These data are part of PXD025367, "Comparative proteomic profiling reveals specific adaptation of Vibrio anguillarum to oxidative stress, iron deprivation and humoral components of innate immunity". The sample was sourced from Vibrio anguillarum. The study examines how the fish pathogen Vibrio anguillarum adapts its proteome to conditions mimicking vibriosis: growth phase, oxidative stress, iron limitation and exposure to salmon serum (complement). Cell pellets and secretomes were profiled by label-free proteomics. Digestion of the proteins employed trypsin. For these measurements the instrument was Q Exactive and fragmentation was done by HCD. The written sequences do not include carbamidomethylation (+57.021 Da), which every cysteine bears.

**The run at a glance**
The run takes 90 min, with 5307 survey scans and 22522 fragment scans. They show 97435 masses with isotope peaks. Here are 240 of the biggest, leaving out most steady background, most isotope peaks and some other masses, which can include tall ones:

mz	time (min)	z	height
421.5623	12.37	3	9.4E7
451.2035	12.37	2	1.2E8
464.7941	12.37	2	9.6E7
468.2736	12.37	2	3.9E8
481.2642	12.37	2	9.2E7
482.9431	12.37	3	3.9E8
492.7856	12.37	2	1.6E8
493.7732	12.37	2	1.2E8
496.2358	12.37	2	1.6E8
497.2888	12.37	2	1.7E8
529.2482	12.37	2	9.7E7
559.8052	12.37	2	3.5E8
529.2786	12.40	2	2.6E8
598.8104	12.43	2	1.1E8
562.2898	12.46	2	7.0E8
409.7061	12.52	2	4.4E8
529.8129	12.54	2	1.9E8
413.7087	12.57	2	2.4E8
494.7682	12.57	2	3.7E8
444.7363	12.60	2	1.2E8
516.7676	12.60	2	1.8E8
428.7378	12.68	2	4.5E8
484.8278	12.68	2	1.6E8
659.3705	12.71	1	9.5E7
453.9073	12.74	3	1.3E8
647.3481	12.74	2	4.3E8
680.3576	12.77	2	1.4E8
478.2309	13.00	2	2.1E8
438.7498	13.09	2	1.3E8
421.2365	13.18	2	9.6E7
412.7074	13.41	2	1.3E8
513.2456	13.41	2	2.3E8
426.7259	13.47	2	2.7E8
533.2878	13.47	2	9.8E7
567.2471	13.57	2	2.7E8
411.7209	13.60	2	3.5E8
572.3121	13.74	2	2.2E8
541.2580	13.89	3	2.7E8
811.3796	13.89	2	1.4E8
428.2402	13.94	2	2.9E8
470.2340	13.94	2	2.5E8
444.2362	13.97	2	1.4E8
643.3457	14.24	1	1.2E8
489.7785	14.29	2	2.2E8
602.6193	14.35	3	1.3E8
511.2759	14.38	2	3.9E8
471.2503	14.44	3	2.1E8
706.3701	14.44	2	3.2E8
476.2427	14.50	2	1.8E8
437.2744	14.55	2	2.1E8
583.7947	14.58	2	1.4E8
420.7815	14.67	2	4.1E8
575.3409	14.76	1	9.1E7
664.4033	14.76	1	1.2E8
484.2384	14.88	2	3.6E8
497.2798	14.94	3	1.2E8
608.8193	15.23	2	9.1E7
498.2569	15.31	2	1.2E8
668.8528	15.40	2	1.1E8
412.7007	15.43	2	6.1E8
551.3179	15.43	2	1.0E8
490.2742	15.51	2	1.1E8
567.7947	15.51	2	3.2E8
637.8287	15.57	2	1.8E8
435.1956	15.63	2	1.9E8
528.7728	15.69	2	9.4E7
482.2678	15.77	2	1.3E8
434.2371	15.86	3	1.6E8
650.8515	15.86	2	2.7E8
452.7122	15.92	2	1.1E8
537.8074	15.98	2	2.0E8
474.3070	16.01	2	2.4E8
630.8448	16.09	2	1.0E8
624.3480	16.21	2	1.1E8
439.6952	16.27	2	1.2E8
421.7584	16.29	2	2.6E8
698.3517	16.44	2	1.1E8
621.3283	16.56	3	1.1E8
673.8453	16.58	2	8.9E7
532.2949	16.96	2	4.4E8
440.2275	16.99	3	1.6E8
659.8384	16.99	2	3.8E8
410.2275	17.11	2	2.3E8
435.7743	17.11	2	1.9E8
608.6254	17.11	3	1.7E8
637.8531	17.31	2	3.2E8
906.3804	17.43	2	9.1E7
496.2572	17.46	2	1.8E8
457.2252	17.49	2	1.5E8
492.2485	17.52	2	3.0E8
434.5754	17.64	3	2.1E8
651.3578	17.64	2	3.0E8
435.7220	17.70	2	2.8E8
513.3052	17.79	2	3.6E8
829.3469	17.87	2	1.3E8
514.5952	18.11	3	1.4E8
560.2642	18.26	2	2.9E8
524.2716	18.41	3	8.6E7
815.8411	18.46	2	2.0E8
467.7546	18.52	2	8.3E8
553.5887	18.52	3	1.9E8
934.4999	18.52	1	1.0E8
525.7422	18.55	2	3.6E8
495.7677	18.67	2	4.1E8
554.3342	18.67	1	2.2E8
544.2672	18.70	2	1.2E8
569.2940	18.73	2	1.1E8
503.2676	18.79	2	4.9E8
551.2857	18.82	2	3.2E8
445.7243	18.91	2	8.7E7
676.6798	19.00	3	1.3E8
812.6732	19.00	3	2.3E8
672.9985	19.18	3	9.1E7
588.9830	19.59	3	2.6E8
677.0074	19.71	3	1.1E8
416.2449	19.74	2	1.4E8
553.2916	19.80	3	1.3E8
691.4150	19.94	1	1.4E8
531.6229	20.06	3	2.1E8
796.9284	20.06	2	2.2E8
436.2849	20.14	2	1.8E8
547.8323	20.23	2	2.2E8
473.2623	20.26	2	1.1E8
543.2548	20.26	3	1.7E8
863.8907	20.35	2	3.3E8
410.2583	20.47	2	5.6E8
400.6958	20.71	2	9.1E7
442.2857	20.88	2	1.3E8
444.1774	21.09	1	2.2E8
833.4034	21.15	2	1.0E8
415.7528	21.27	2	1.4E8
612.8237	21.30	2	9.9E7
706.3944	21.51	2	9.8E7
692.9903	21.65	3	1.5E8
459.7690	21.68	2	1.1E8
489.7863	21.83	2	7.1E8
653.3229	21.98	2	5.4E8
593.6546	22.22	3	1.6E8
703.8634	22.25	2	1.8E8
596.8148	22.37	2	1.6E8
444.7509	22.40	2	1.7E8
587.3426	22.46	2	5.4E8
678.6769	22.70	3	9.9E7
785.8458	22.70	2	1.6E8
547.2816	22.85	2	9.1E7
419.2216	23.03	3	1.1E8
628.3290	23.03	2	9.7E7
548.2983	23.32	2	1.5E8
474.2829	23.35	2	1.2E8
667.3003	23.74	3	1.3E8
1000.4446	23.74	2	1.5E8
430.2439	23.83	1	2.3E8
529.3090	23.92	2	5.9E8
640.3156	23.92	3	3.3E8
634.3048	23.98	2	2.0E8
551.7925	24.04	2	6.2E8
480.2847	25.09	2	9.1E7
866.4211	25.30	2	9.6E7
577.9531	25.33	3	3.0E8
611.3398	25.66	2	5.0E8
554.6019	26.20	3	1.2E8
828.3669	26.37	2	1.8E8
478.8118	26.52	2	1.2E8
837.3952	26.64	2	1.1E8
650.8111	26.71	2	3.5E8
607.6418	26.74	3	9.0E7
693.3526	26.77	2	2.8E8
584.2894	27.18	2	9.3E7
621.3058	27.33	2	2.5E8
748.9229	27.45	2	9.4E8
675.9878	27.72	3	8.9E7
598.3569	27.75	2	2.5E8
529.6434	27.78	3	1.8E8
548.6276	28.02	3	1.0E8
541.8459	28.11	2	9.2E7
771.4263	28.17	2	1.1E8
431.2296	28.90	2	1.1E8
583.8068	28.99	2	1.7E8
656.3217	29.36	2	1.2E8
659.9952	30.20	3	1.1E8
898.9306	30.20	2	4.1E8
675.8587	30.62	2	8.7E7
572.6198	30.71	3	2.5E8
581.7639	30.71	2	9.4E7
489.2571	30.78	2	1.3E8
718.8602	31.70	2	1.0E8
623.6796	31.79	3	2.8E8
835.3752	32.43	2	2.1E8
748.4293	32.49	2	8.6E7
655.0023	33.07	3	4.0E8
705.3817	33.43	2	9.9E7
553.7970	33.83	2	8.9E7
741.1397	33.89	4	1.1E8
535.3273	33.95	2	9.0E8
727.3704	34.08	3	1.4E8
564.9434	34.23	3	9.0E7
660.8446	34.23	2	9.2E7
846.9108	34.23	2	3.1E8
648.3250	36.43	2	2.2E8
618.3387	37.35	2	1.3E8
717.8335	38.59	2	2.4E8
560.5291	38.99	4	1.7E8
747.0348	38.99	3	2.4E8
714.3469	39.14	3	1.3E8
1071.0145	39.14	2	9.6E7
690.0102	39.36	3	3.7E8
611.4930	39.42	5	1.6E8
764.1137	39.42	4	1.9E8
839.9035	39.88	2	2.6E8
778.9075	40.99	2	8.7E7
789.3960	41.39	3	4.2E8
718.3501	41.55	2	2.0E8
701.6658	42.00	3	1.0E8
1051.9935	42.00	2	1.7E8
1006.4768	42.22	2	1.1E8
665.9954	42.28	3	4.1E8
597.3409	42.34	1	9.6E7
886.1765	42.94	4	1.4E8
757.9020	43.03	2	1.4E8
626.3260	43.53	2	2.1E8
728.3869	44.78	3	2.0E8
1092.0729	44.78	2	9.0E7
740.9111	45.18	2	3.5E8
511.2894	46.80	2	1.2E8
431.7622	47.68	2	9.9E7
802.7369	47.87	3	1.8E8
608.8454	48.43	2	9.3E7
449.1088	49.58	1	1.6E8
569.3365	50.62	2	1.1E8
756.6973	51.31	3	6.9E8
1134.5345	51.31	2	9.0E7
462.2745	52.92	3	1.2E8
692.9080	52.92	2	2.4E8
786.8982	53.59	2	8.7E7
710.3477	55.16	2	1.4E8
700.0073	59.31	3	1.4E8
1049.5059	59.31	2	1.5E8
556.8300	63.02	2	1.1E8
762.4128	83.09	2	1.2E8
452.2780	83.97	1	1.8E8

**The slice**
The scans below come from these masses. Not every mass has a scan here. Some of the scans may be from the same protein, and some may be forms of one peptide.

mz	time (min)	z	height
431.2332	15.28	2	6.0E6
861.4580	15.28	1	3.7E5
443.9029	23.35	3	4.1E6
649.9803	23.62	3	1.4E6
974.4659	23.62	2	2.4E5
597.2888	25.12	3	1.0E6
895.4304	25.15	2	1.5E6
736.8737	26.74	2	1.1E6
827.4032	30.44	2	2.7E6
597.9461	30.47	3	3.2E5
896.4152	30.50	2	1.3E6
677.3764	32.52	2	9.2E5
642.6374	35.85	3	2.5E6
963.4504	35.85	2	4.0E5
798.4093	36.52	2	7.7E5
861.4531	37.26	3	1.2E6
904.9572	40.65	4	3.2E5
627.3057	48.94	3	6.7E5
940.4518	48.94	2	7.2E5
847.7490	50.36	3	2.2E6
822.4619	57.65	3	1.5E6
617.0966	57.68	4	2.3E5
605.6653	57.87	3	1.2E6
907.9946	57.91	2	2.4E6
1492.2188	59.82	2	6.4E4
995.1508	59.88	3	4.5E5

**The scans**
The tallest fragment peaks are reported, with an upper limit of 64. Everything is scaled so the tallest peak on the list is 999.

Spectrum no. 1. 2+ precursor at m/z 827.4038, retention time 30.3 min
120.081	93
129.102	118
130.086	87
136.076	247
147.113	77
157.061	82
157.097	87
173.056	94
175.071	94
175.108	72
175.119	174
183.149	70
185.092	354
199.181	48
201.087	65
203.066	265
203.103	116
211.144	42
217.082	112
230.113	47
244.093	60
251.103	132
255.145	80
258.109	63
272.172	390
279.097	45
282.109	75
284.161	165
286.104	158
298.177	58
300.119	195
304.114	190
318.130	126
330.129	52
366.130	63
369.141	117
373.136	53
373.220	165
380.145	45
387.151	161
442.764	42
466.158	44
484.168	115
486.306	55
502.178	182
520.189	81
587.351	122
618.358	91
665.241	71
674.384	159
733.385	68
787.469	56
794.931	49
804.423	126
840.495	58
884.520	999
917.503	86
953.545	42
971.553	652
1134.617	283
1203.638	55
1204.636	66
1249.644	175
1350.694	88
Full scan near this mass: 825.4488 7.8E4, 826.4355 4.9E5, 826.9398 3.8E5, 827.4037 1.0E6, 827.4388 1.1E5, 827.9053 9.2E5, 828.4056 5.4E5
Explained peaks: y1 +R (175.12), y2 +P (272.17), y3 +T (373.22), y4 +L (486.31), y5 +T (587.35), y6 +S (674.38), y7 +L (787.47), y8 +P (884.52), y8²⁺ (442.76), y9 +S (971.55), y10 +Y (1134.62), y11 +D (1249.64), y12 +T (1350.69), b2 +SD (203.07), b3 +T (304.11), b5 +TD (520.19), y2-NH3 (255.15), y9-H2O (953.55), b3-H2O (286.10), b4-H2O (387.15), b5-H2O (502.18), b6-H2O (665.24), a2 (175.07), int SP-CO (157.10), int TT-CO (175.11), int PL-CO (183.15), int SP (185.09), int TT (203.10), int PL (211.14), int DT (217.08), int YS (251.10), int DY (279.10), int SPL (298.18), int DTT-H2O (300.12), int DTT (318.13), int DYS (366.13), int TDY (380.15), imm Y (136.08)
ID: SDTTDYSPLSTLTPR
Assignment confidence: 99%
Source protein: TolB (EAY07_14605, A0AAW4ADL2)

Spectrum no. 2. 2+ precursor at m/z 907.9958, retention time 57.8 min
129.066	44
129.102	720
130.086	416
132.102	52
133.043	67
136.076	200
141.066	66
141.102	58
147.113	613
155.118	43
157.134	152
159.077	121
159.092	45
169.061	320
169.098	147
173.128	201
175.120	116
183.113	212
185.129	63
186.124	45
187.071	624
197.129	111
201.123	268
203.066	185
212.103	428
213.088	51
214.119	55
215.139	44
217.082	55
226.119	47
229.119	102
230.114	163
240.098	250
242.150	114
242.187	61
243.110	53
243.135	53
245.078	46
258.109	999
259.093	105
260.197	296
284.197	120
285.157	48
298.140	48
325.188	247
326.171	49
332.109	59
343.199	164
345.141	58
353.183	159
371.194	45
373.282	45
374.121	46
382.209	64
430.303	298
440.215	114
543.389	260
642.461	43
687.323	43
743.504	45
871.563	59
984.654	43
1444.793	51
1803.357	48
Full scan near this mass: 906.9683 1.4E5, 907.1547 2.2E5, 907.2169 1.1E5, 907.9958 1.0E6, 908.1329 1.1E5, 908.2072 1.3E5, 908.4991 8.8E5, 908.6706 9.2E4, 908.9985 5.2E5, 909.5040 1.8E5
Explained peaks: y1 +K (147.11), y2 +I (260.20), y3 +L (373.28), y4 +G (430.30), y5 +L (543.39), y6 +V (642.46), y7 +T (743.50), y8 +Q (871.56), y9 +I (984.65), y13 (1444.79), b2 +EG (187.07), b3 +A (258.11), b4 +L (371.19), y1-H2O (129.10), y1-NH3 (130.09), y2-H2O (242.19), b2-H2O (169.06), b3-H2O (240.10), b4-H2O (353.18), b5-H2O (440.22), a2 (159.08), a3 (230.11), a4 (343.20), int GA (129.07), int AL-CO (157.13), int LS-CO (173.13), int LS-H2O (183.11), int AL (185.13), int LS (201.12), int SD (203.07), int EI-CO (215.14), int DE-CO (217.08), int IQ (242.15), int EI (243.14), int DE (245.08), int EE (259.09), int LGL (284.20), int SDE (332.11), int DEE (374.12)
ID: EGALSDEEIQTVLGLIK
Assignment confidence: 99%
Source protein: YtfJ family protein (EAY07_08325, A0AAW4AJM0)

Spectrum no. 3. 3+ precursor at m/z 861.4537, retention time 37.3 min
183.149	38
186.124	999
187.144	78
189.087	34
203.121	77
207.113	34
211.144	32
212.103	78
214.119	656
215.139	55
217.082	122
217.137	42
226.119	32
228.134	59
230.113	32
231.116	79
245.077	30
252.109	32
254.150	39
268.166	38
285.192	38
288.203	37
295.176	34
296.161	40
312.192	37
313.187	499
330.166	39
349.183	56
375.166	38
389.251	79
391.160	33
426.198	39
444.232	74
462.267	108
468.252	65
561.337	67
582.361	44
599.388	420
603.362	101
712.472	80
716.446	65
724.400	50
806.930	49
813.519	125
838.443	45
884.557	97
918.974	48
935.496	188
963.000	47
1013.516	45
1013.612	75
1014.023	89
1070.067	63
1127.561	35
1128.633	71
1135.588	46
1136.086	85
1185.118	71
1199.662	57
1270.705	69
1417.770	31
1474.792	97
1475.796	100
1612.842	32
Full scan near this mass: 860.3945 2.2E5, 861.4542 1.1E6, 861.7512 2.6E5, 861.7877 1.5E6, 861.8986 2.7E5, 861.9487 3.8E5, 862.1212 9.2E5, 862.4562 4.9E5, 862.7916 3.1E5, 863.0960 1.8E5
Explained peaks: y2 +LR (288.20), y3 +T (389.25), y5 +PI (599.39), y6 +L (712.47), y7 +T (813.52), y8 +A (884.56), y10 +DE (1128.63), y11 +A (1199.66), y12 +A (1270.71), y13 +F (1417.77), y14 +G (1474.79), y18²⁺ (963.00), y19²⁺ +T (1013.52), y20²⁺ +I (1070.07), y21²⁺ +M (1135.59), y22²⁺ +V (1185.12), b2 +NV (214.12), b3 +V (313.19), b4 +M (444.23), y5-NH3 (582.36), y17-NH3²⁺ (918.97), b3-H2O (295.18), b3-NH3 (296.16), a2 (186.12), a3 (285.19), int LP-CO (183.15), int IT-CO (187.14), int VM-CO (203.12), int LP (211.14), int IT (215.14), int VM (231.12), int DE (245.08), int NH (252.11), int TLP (312.19), y19²⁺+i (1014.02), y21²⁺+i (1136.09), y14+i (1475.80)
ID: NVVMITAQNHGFAADEATLPITLR
Assignment confidence: 99%
Source protein: Carbamoyl phosphate synthase small chain (carA, A0AAW4AEB8)
Further peaks fit a co-eluting peptide: TDLNFENLKGGDDLDPNYVLSSR (3+, m/z 861.42): b2 (217.08), b3 (330.17), y3 (349.18), y4 (462.27), y5 (561.34), y6 (724.40), y7 (838.44), y8 (935.50)

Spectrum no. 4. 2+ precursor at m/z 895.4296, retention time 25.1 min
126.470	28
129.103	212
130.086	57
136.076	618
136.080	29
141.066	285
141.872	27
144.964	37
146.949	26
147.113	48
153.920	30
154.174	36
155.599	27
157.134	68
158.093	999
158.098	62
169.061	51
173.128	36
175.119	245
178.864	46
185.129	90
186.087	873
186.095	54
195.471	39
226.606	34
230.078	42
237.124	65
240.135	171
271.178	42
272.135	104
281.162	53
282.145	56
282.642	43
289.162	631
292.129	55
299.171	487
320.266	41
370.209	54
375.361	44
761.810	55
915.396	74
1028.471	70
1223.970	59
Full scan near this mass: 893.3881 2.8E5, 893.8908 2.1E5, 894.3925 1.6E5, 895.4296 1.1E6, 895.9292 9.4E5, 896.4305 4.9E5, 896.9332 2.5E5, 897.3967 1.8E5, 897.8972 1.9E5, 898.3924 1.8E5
Explained peaks: y1 +R (175.12), y2 +N (289.16), y7 (915.40), y8 +L (1028.47), b2 +NA (186.09), b3 +L (299.17), b4 +A (370.21), y2-NH3 (272.14), b2-NH3 (169.06), b3-H2O (281.16), b3-NH3 (282.15), a2 (158.09), a3 (271.18), int AL-CO (157.13), int AL (185.13), int DN (230.08), int YQ (292.13), imm Y (136.08)
ID: NALATYQLGYQYDNR
Assignment confidence: 99%
Source protein: TolB (EAY07_14605, A0AAW4ADL2)

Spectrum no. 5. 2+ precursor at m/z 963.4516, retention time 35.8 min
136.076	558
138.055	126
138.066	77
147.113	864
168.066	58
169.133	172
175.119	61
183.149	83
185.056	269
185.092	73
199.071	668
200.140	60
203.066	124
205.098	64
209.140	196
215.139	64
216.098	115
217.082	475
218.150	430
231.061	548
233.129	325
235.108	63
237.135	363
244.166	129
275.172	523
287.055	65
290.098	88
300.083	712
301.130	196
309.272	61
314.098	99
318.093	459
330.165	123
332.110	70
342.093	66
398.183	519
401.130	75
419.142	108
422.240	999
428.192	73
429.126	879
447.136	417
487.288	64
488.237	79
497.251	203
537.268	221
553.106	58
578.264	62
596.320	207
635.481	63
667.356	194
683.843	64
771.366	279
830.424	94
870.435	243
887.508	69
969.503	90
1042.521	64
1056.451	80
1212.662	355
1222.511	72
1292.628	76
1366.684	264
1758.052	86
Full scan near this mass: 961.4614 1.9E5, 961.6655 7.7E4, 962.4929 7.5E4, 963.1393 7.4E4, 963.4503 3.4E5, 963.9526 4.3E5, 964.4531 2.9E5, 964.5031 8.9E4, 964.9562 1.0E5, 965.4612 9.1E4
Explained peaks: y1 +K (147.11), y2 +A (218.15), y3 +G (275.17), y4 +F (422.24), y5 +D (537.27), y7 +AY (771.37), y8 +V (870.44), y9 +V (969.50), y12 +PYH (1366.68), y12²⁺ (683.84), b2 +DD (231.06), b3 +S (318.09), b4 +E (447.14), b10²⁺ (578.26), y2-H2O (200.14), b3-H2O (300.08), b4-H2O (429.13), a2 (203.07), a3 (290.10), a4 (419.14), int SE-H2O (199.07), int FG (205.10), int HV-CO (209.14), int SE (217.08), int AY (235.11), int HV (237.14), int YH (301.13), int DSE-H2O (314.10), int SEL (330.17), int DSE (332.11), int PYH (398.18), int PYHV (497.25), int PYHVV (596.32), int PYHVVA (667.36), imm Y (136.08)
ID: DDSELPYHVVAYDFGAK
Assignment confidence: 99%
Source protein: Carbamoyl phosphate synthase small chain (carA, A0AAW4AEB8)

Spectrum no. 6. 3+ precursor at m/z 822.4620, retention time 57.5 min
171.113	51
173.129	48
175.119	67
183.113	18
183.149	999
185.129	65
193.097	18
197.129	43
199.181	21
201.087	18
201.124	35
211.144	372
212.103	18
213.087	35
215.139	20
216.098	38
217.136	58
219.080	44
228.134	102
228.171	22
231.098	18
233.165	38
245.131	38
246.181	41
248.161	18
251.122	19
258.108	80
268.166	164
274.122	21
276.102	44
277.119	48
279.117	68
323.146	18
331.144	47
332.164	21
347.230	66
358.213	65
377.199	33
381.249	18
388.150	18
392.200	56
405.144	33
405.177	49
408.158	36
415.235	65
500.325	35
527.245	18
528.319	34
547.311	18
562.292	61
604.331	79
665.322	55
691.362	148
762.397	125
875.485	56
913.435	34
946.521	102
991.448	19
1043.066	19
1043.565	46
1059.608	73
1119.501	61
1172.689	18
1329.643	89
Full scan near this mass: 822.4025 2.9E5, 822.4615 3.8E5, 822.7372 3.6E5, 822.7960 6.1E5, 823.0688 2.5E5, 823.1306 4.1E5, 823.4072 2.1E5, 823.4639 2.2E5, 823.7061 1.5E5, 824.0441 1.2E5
Explained peaks: y2 +VK (246.18), y3 +T (347.23), y5 +AE (547.31), y6 +G (604.33), y7 +S (691.36), y8 +A (762.40), y9 +L (875.49), y10 +A (946.52), y11 +L (1059.61), y12 +I (1172.69), y20²⁺ (1043.07), b2 +GL (171.11), b3 +P (268.17), b4 +I (381.25), b5 +F (528.32), y2-H2O (228.17), a5 (500.33), int ASG (216.10), int GAE (258.11), int GHQ (323.15), int GIC (331.14), int PIF (358.21), int PIFG (415.24)
ID: GLPIFGICLGHQILALASGAETVK
Assignment confidence: 99%
Source protein: Carbamoyl phosphate synthase small chain (carA, A0AAW4AEB8)

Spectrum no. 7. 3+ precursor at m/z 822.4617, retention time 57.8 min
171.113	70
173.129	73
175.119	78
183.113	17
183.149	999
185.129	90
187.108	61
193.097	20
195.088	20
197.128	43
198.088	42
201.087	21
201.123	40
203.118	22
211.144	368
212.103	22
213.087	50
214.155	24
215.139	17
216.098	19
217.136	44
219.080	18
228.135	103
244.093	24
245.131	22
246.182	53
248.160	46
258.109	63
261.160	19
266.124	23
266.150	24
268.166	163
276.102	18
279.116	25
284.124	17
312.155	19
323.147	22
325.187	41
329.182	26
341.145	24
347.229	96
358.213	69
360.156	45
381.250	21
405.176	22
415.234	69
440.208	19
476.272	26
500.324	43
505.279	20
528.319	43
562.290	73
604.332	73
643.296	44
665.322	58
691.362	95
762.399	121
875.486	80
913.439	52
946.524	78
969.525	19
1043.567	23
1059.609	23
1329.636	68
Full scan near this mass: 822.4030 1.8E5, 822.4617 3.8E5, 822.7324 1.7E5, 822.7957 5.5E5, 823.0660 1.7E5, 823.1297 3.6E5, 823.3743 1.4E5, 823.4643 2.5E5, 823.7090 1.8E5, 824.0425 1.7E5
Same precursor as scan 6 and at about the same time. Shared peaks include that scan's y2, y3, y6, y7, y8, y9, y10 and y11.
Explained peaks: y2 +VK (246.18), y3 +T (347.23), y4 +E (476.27), y6 +GA (604.33), y7 +S (691.36), y8 +A (762.40), y9 +L (875.49), y10 +A (946.52), y11 +L (1059.61), y19²⁺ (969.53), b2 +GL (171.11), b3 +P (268.17), b4 +I (381.25), b5 +F (528.32), a5 (500.32), int ASG-H2O (198.09), int ASG (216.10), int GAE (258.11), int GHQ (323.15), int LASG (329.18), int PIF (358.21), int PIFG (415.23)
ID: GLPIFGICLGHQILALASGAETVK
Assignment confidence: 99%
Source protein: Carbamoyl phosphate synthase small chain (carA, A0AAW4AEB8)

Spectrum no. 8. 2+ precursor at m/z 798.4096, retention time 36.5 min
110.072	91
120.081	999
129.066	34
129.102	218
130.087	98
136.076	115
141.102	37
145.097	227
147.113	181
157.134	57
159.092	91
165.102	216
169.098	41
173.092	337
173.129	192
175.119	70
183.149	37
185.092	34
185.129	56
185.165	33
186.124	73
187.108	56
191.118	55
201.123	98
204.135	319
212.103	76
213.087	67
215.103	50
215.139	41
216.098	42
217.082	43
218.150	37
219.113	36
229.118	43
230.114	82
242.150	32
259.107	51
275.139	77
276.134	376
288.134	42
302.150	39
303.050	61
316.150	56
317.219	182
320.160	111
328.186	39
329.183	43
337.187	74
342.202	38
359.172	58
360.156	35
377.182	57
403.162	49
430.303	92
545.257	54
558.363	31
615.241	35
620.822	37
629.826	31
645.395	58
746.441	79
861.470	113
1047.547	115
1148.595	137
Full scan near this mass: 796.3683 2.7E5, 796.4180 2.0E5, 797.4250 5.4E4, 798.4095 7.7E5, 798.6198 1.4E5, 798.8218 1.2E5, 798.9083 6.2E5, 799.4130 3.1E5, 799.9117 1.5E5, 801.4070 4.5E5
Explained peaks: y1 +K (147.11), y2 +G (204.14), y3 +L (317.22), y4 +L (430.30), y5 +Q (558.36), y6 +S (645.40), y7 +T (746.44), y8 +D (861.47), y9 +W (1047.55), y10 +T (1148.60), b2 +TA (173.09), b3 +F (320.16), y1-H2O (129.10), y1-NH3 (130.09), y2-H2O (186.12), y2-NH3 (187.11), y11-H2O²⁺ (629.83), b3-H2O (302.15), a2 (145.10), int AF-CO (191.12), int QT-H2O (212.10), int SQ (216.10), int DT (217.08), int AF (219.11), int QT (230.11), int QL (242.15), int FQ (276.13), int TW (288.13), int SQL (329.18), int FQT-H2O (359.17), int FQT (377.18), int TWD (403.16), imm F (120.08), imm W (159.09)
ID: TAFQTWDTSQLLGK
Assignment confidence: 99%
Source protein: YtfJ family protein (EAY07_08325, A0AAW4AJM0)

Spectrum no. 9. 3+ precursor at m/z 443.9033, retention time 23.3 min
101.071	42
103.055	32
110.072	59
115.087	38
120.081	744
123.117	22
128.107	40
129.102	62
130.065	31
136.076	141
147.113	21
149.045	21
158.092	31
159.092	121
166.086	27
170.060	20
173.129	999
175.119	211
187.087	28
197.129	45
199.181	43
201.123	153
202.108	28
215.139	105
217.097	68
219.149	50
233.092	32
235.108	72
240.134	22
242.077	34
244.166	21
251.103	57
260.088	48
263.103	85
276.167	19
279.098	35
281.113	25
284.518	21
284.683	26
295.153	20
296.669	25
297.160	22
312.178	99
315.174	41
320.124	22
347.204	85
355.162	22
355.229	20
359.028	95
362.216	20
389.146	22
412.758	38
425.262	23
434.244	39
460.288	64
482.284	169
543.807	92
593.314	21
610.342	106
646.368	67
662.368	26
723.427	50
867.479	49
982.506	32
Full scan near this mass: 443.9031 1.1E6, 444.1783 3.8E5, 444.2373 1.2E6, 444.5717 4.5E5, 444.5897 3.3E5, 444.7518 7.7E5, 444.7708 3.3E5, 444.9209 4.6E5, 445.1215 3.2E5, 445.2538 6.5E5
Explained peaks: y1 +R (175.12), y2 +H (312.18), y3 +I (425.26), y4 +G (482.28), y5 +Q (610.34), y6 +L (723.43), y6²⁺ (362.22), y8 +GS (867.48), y8²⁺ (434.24), y9 +D (982.51), b2 +SL (201.12), y1-NH3 (158.09), y2-NH3 (295.15), y5-NH3 (593.31), y5-NH3²⁺ (297.16), a2 (173.13), int FD-CO (235.11), int DGS-H2O (242.08), int DGS (260.09), int FD (263.10), int FDG (320.12), imm Q (101.07), imm H (110.07), imm F (120.08)
ID: SLFDGSLQGIHR
Assignment confidence: 99%
Source protein: Carbamoyl phosphate synthase small chain (carA, A0AAW4AEB8)

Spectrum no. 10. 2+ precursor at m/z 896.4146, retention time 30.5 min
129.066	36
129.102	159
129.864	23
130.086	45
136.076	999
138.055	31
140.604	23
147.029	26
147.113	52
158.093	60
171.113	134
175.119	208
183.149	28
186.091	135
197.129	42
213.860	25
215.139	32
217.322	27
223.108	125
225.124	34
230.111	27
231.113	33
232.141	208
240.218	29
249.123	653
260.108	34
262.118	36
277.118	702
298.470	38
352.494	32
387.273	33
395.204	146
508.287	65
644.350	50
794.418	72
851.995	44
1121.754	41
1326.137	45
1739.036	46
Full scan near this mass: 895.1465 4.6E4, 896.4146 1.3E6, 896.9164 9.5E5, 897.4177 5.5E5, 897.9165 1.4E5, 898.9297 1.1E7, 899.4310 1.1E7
Explained peaks: y1 +R (175.12), y2 +G (232.14), y3 +Y (395.20), y4 +L (508.29), y7 +SAQ (794.42), b2 +FE (277.12), y1-NH3 (158.09), a2 (249.12), int LG (171.11), imm Y (136.08)
ID: FELGSYEGDSAQLYGR
Assignment confidence: 90%
Source protein: TolB (EAY07_14605, A0AAW4ADL2)

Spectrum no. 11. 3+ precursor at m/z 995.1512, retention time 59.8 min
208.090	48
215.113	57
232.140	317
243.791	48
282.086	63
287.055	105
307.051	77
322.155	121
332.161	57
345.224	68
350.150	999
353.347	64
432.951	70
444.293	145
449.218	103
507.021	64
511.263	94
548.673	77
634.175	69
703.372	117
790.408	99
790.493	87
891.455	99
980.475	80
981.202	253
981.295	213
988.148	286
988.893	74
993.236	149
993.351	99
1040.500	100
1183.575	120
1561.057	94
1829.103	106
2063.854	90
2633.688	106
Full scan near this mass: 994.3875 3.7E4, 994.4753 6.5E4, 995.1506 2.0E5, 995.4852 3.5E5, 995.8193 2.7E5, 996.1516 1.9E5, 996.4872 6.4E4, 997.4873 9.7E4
Explained peaks: y2 +GR (232.14), y3 +L (345.22), y4 +V (444.29), y7 +GSD (703.37), y8 +S (790.41), y9 +T (891.46), b2 +YW (350.15), b3 +V (449.22), y2-NH3 (215.11), a2 (322.16), int PVWQ (511.26)
ID: YWVPVWQGDDNQSLLGFSTSGSDVLGR
Assignment confidence: 90%
Source protein: TolB (EAY07_14605, A0AAW4ADL2)

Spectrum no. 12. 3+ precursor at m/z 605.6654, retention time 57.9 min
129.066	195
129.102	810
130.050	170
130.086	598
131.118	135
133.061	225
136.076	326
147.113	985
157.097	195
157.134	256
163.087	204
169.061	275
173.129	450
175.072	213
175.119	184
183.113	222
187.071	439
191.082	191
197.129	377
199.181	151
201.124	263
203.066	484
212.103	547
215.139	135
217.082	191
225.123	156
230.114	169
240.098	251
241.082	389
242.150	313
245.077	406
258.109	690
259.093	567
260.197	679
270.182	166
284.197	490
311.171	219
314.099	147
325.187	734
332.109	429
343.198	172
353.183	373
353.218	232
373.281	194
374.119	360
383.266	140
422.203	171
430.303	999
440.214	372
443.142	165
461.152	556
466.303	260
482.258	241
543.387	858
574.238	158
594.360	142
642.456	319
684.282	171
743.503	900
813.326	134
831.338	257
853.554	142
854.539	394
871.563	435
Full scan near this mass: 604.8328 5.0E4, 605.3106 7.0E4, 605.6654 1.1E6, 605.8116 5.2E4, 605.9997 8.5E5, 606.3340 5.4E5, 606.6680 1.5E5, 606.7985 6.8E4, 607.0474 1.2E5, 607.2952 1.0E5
The same neutral mass as scan 2, at another charge and at about the same time. Recurring here: scan 2's y1, y2, y3, y4, y5, y6, y7 and y8.
Explained peaks: y1 +K (147.11), y2 +I (260.20), y3 +L (373.28), y4 +G (430.30), y5 +L (543.39), y6 +V (642.46), y7 +T (743.50), y8 +Q (871.56), b2 +EG (187.07), b3 +A (258.11), b8 (831.34), y1-H2O (129.10), y1-NH3 (130.09), y8-H2O (853.55), y8-NH3 (854.54), b2-H2O (169.06), b3-H2O (240.10), b4-H2O (353.18), b5-H2O (440.21), b7-H2O (684.28), b8-H2O (813.33), a3 (230.11), int GA (129.07), int LS-CO (173.13), int SD-CO (175.07), int LS-H2O (183.11), int LS (201.12), int SD (203.07), int DE-CO (217.08), int EE-H2O (241.08), int IQ (242.15), int DE (245.08), int EE (259.09), int VLG (270.18), int LGL (284.20), int SDE-H2O (314.10), int IQT-H2O (325.19), int SDE (332.11), int IQT (343.20), int DEE (374.12), int VLGL (383.27), int SDEE (461.15)
ID: EGALSDEEIQTVLGLIK
Assignment confidence: 99%
Source protein: YtfJ family protein (EAY07_08325, A0AAW4AJM0)

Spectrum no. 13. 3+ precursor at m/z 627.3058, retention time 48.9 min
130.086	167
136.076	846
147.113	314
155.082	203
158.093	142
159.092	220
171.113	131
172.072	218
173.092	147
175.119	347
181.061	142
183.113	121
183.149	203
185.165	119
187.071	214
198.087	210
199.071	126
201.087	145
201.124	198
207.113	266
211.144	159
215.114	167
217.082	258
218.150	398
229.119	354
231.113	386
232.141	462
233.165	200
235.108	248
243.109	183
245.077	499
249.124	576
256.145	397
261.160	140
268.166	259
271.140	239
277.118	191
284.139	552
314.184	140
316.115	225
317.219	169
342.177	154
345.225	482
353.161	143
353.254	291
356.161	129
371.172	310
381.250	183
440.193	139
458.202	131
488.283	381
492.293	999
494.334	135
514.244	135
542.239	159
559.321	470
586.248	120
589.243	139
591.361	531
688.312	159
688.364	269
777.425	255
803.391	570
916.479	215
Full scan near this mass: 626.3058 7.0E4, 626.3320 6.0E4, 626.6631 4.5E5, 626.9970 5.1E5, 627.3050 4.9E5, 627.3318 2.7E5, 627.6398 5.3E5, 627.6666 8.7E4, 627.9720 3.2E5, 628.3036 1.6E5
Explained peaks: y1 +K (147.11), y2 +A (218.15), y3 +V (317.22), y5 +GN (488.28), y6 +A (559.32), y7 +E (688.36), y8 +D (803.39), y9 +L (916.48), b2 +EF (277.12), y1-NH3 (130.09), y2-NH3 (201.12), b3-H2O (356.16), b4-H2O (542.24), a2 (249.12), int AGN (243.11), int GNV (271.14), int DEA (316.12), int AGNV (342.18), int PWS-H2O (353.16), int PWS (371.17), int PWSS (458.20), int PWSSM (589.24), int PWSSMV (688.31), imm W (159.09)
ID: EFPWSSMVLDEAGNVAK
Assignment confidence: 99%
Source protein: YtfJ family protein (EAY07_08325, A0AAW4AJM0)

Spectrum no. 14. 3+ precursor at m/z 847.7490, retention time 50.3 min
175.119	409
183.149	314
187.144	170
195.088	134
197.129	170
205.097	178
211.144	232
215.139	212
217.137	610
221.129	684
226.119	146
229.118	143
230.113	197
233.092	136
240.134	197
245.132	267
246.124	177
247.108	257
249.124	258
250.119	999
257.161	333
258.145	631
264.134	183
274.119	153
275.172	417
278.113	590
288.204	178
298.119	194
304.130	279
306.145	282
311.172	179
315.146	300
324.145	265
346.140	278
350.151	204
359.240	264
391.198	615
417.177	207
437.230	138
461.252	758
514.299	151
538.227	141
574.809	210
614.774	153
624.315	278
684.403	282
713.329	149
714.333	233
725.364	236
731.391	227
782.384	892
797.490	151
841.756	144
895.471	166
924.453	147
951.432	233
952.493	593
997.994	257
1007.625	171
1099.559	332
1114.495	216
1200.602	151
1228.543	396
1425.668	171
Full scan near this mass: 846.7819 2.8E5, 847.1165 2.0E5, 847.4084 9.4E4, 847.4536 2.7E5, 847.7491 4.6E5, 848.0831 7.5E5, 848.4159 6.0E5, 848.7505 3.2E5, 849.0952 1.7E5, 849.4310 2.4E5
Explained peaks: y2 +QK (275.17), y3 +W (461.25), y4 +Y (624.32), y5 +T (725.36), y6 +G (782.38), y7 +I (895.47), y8 +G (952.49), y9 +F (1099.56), y10 +T (1200.60), b2 +NY (278.11), b3 +L (391.20), b5 +WH (714.33), b9 (1114.50), b10 +N (1228.54), b10²⁺ (614.77), y2-H2O (257.16), y2-NH3 (258.15), b12-NH3²⁺ (713.33), a2 (250.12), int LT-CO (187.14), int HG (195.09), int LT-H2O (197.13), int FG (205.10), int LT (215.14), int TF-CO (221.13), int LD (229.12), int TF (249.12), int TFG (306.15), int WQ (315.15), int WH (324.15), int YW (350.15), int LWH (437.23)
ID: NYLWHGLDDNLTFGIGTYWQK
Assignment confidence: 99%
Source protein: TolB (EAY07_14605, A0AAW4ADL2)
Further peaks fit a co-eluting peptide: MIVEDSSLNHEYLPILGLPELR (3+, m/z 846.78): y1 (175.12), b2 (245.13), y2 (288.20), y4 (514.30), y6 (684.40), y7 (797.49), y9 (1007.63)

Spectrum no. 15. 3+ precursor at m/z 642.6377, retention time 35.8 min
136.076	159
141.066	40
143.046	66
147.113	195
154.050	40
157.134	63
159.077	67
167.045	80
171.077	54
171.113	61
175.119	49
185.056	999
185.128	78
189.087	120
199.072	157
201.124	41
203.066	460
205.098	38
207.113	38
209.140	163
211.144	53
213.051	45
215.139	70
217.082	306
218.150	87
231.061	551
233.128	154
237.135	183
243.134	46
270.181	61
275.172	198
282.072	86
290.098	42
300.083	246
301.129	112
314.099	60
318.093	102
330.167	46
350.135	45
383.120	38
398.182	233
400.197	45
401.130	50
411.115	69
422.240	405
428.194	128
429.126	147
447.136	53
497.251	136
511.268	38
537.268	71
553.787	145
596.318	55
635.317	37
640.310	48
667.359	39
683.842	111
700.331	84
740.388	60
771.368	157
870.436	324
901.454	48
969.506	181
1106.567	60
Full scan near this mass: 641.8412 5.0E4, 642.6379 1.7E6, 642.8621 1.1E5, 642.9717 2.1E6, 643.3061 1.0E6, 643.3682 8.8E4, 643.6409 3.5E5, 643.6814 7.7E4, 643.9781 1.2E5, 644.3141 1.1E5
The same neutral mass as scan 5, at another charge and at about the same time. Shared peaks include that scan's y2, y3, y4, y5, y7, y8, y9 and y12²⁺.
Explained peaks: y1 +K (147.11), y2 +A (218.15), y3 +G (275.17), y4 +F (422.24), y5 +D (537.27), y6 +Y (700.33), y7 +A (771.37), y8 +V (870.44), y9 +V (969.51), y10 +H (1106.57), y10²⁺ (553.79), y11²⁺ +Y (635.32), y12²⁺ +P (683.84), y13²⁺ +L (740.39), b2 +DD (231.06), b3 +S (318.09), b4 +E (447.14), y2-NH3 (201.12), b2-H2O (213.05), b3-H2O (300.08), b4-H2O (429.13), a2 (203.07), a3 (290.10), int VA (171.11), int SE-CO (189.09), int SE-H2O (199.07), int FG (205.10), int HV-CO (209.14), int LP (211.14), int EL-CO (215.14), int SE (217.08), int HV (237.14), int EL (243.13), int VVA (270.18), int YH (301.13), int SEL (330.17), int AYD (350.14), int PYH (398.18), int YHV (400.20), int PYHV (497.25), int LPYH (511.27), int PYHVV (596.32), int PYHVVA (667.36), imm Y (136.08)
ID: DDSELPYHVVAYDFGAK
Assignment confidence: 99%
Source protein: Carbamoyl phosphate synthase small chain (carA, A0AAW4AEB8)

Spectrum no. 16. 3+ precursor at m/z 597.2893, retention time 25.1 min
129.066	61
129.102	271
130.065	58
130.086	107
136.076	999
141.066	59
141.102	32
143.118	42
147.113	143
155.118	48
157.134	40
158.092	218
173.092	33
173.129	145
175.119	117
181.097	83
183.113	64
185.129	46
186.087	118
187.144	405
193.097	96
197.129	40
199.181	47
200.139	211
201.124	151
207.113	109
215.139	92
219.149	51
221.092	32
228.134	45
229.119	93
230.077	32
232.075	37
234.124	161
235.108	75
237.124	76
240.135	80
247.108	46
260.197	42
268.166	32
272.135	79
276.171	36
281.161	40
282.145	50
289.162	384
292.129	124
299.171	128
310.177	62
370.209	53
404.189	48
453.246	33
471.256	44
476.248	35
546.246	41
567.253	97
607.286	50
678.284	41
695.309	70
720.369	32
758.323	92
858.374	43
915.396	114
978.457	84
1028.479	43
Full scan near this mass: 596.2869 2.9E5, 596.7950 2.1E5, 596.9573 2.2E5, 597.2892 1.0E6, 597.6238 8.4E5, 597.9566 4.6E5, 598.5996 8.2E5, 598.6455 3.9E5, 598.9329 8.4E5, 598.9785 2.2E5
Same neutral mass as scan 4, at another charge and at about the same time. The peaks in common include scan 4's b2, b3, b4, y1, y2, y7 and y8.
Explained peaks: y1 +R (175.12), y2 +N (289.16), y3 +D (404.19), y4 +Y (567.25), y5 +Q (695.31), y6 +Y (858.37), y7 +G (915.40), y8 +L (1028.48), b2 +NA (186.09), b3 +L (299.17), b4 +A (370.21), b5 +T (471.26), y2-NH3 (272.14), y5-NH3 (678.28), b3-H2O (281.16), b3-NH3 (282.15), b5-H2O (453.25), a2 (158.09), int AL-CO (157.13), int AT (173.09), int AL (185.13), int GY-CO (193.10), int GY (221.09), int DN (230.08), int YQ (292.13), imm Y (136.08)
ID: NALATYQLGYQYDNR
Assignment confidence: 99%
Source protein: TolB (EAY07_14605, A0AAW4ADL2)

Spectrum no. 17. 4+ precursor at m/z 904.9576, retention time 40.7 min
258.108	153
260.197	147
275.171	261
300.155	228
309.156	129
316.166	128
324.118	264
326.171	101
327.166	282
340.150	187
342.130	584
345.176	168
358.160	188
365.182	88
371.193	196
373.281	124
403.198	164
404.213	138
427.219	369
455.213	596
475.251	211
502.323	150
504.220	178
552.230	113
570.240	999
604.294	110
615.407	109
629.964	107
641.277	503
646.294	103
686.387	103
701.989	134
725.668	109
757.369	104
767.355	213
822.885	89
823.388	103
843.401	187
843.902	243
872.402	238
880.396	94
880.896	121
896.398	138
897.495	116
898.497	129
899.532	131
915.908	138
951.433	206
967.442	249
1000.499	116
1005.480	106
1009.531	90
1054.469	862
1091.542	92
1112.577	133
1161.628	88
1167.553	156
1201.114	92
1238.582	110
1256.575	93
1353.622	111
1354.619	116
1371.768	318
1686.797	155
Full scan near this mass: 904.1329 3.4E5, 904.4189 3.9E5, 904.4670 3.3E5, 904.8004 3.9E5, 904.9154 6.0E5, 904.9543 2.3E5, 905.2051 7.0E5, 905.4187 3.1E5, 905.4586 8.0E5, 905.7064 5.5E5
Explained peaks: y2 +IK (260.20), y3 +L (373.28), y4 +E (502.32), y5 +I (615.41), y7 +HF (899.53), y9 +FD (1161.63), y11 +PL (1371.77), y11²⁺ (686.39), y22²⁺ (1201.11), y30³⁺ (1091.54), b3 +TDK (345.18), b20³⁺ (701.99), b21³⁺ +A (725.67), b3-H2O (327.17), b7-H2O²⁺ (365.18)
ID: TDKPAFSFQGHPEASPGPHDAAPLFDHFIELIK
Assignment confidence: 90%
Source protein: Carbamoyl phosphate synthase small chain (carA, A0AAW4AEB8)

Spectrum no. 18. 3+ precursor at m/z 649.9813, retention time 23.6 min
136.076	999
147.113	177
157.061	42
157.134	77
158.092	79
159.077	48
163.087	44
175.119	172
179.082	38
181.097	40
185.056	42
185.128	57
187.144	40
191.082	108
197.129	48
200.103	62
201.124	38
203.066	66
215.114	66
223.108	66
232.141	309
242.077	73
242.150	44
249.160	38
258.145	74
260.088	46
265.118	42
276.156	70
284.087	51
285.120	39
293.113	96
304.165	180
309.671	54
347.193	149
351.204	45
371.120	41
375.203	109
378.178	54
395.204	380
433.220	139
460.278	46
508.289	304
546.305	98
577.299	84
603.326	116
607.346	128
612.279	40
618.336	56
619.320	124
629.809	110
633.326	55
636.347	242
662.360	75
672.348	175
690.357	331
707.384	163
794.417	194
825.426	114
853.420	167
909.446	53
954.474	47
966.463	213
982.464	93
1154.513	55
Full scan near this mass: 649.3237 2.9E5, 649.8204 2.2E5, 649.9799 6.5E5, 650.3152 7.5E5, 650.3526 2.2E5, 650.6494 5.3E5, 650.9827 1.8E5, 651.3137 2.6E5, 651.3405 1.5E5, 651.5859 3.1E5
Compared with scan 10, the neutral mass is about 156.11 Da heavier. Shared peaks include that scan's y1, y2, y3, y4 and y7. Shifted by that mass: that scan's b2 to 433.22 (b3 here).
Explained peaks: y1 +R (175.12), y2 +G (232.14), y3 +Y (395.20), y4 +L (508.29), y5 +Q (636.35), y6 +A (707.38), y7 +S (794.42), y8 +D (909.45), y9 +G (966.46), b3 +RFE (433.22), b4 +L (546.31), b5 +G (603.33), b6 +S (690.36), b7 +Y (853.42), b8 +E (982.46), b10 +GD (1154.51), y1-NH3 (158.09), y2-NH3 (215.11), y3-NH3 (378.18), y5-NH3 (619.32), b6-H2O (672.35), a6 (662.36), a7 (825.43), a8 (954.47), int SA (159.08), int DS-H2O (185.06), int AQ (200.10), int DS (203.07), int GDS-H2O (242.08), int QL (242.15), int LGS (258.15), int GDS (260.09), int YE-CO (265.12), int YE (293.11), imm Y (136.08)
ID: RFELGSYEGDSAQLYGR
Assignment confidence: 99%
Source protein: TolB (EAY07_14605, A0AAW4ADL2)

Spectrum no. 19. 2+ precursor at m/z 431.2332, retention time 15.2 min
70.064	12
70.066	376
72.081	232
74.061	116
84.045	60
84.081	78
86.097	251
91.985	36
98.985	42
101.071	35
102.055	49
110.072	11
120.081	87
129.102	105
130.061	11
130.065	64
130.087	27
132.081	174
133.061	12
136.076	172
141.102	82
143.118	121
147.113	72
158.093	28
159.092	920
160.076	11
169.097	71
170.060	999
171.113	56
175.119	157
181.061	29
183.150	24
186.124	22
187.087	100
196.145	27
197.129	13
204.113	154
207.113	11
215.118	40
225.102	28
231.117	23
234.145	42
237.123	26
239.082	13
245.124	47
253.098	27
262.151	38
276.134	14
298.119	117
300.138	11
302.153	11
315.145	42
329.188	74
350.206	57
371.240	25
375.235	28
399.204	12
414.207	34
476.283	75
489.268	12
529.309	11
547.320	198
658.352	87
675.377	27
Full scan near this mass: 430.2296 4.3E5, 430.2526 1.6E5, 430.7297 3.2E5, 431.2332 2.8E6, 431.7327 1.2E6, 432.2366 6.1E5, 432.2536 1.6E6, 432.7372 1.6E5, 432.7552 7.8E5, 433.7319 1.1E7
Explained peaks: y1 +R (175.12), y2 +S (262.15), y3 +L (375.24), y4 +T (476.28), y5 +A (547.32), y6 +Q (675.38), b2 +WQ (315.15), y1-NH3 (158.09), y2-NH3 (245.12), y5-H2O (529.31), y6-NH3 (658.35), y6-H2O²⁺ (329.19), b2-NH3 (298.12), imm T (74.06), imm Q-NH3 (84.05), imm L/I (86.10), imm Q (101.07), imm W (159.09)
ID: WQATLSR
Assignment confidence: 99%
Source protein: TolB (EAY07_14605, A0AAW4ADL2)

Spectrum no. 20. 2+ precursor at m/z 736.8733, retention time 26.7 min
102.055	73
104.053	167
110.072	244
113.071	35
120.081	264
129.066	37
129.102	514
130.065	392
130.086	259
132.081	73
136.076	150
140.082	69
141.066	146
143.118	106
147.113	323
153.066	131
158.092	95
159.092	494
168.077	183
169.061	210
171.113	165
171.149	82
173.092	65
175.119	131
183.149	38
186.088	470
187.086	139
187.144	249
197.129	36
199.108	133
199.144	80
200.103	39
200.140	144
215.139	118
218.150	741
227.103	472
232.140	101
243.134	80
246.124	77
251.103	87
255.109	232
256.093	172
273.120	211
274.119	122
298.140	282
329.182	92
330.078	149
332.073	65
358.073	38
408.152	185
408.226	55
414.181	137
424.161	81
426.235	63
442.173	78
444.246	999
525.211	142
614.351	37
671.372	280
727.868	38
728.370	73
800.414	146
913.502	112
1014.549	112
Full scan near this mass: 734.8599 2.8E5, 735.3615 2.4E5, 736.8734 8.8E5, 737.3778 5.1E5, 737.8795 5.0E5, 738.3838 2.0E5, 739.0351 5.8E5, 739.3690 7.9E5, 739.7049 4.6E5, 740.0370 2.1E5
Explained peaks: y1 +K (147.11), y2 +A (218.15), y4 +PE (444.25), y6 +GL (614.35), y7 +G (671.37), y8 +E (800.41), y9 +L (913.50), y10 +T (1014.55), b2 +QG (186.09), b3 +S (273.12), y1-H2O (129.10), y1-NH3 (130.09), y2-H2O (200.14), y3-H2O (329.18), y4-H2O (426.24), b2-H2O (168.08), b2-NH3 (169.06), b3-H2O (255.11), b3-NH3 (256.09), b4-NH3 (442.17), a2 (158.09), prec-H2O²⁺ (727.87), int GL-CO (143.12), int GL (171.11), int TL-CO (187.14), int TL-H2O (197.13), int PE-CO (199.11), int TL (215.14), int PE (227.10), int LE (243.13), int SW-CO (246.12), int SW (274.12), int PEA (298.14), imm E (102.06), imm W (159.09)
ID: QGSWTLEGGLPEAK
Assignment confidence: 99%
Source protein: Carbamoyl phosphate synthase small chain (carA, A0AAW4AEB8)

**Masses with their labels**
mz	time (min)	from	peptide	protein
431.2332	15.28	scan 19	WQATLSR	TolB (A0AAW4ADL2)
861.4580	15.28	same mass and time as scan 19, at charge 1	WQATLSR	TolB (A0AAW4ADL2)
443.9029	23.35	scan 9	SLFDGSLQGIHR	carA
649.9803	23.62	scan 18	RFELGSYEGDSAQLYGR	TolB (A0AAW4ADL2)
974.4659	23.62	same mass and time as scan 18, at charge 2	RFELGSYEGDSAQLYGR	TolB (A0AAW4ADL2)
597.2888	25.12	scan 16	NALATYQLGYQYDNR	TolB (A0AAW4ADL2)
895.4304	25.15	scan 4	NALATYQLGYQYDNR	TolB (A0AAW4ADL2)
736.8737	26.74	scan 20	QGSWTLEGGLPEAK	carA
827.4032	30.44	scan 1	SDTTDYSPLSTLTPR	TolB (A0AAW4ADL2)
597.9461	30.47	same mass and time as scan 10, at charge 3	FELGSYEGDSAQLYGR	TolB (A0AAW4ADL2)
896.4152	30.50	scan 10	FELGSYEGDSAQLYGR	TolB (A0AAW4ADL2)
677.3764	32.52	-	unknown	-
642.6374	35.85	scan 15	DDSELPYHVVAYDFGAK	carA
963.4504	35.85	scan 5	DDSELPYHVVAYDFGAK	carA
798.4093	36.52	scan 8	TAFQTWDTSQLLGK	YtfJ family protein (A0AAW4AJM0)
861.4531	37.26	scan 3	NVVMITAQNHGFAADEATLPITLR	carA
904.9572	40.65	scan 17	TDKPAFSFQGHPEASPGPHDAAPLFDHFIELIK	carA
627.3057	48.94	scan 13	EFPWSSMVLDEAGNVAK	YtfJ family protein (A0AAW4AJM0)
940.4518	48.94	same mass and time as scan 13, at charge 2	EFPWSSMVLDEAGNVAK	YtfJ family protein (A0AAW4AJM0)
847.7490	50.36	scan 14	NYLWHGLDDNLTFGIGTYWQK	TolB (A0AAW4ADL2)
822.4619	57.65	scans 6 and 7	GLPIFGICLGHQILALASGAETVK	carA
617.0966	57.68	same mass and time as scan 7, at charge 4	GLPIFGICLGHQILALASGAETVK	carA
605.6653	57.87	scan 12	EGALSDEEIQTVLGLIK	YtfJ family protein (A0AAW4AJM0)
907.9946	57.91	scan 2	EGALSDEEIQTVLGLIK	YtfJ family protein (A0AAW4AJM0)
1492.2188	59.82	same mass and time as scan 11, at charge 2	YWVPVWQGDDNQSLLGFSTSGSDVLGR	TolB (A0AAW4ADL2)
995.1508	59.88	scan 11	YWVPVWQGDDNQSLLGFSTSGSDVLGR	TolB (A0AAW4ADL2)

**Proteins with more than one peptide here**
- Scans 1, 4, 10, 11, 14, 16, 18 and 19: 7 peptides of TolB (EAY07_14605, A0AAW4ADL2). These scans cover residues 590-631, 644-665, 692-712 and 805-821 of its 934 residues.
- Scans 2, 8, 12 and 13: 3 peptides of YtfJ family protein (EAY07_08325, A0AAW4AJM0). These scans cover residues 47-60, 123-139 and 164-180 of its 183 residues.
- Scans 3, 5, 6, 7, 9, 15, 17 and 20: 6 peptides of Carbamoyl phosphate synthase small chain (carA, A0AAW4AEB8). These scans cover residues 172-202, 262-285, 303-326 and 331-375 of its 379 residues.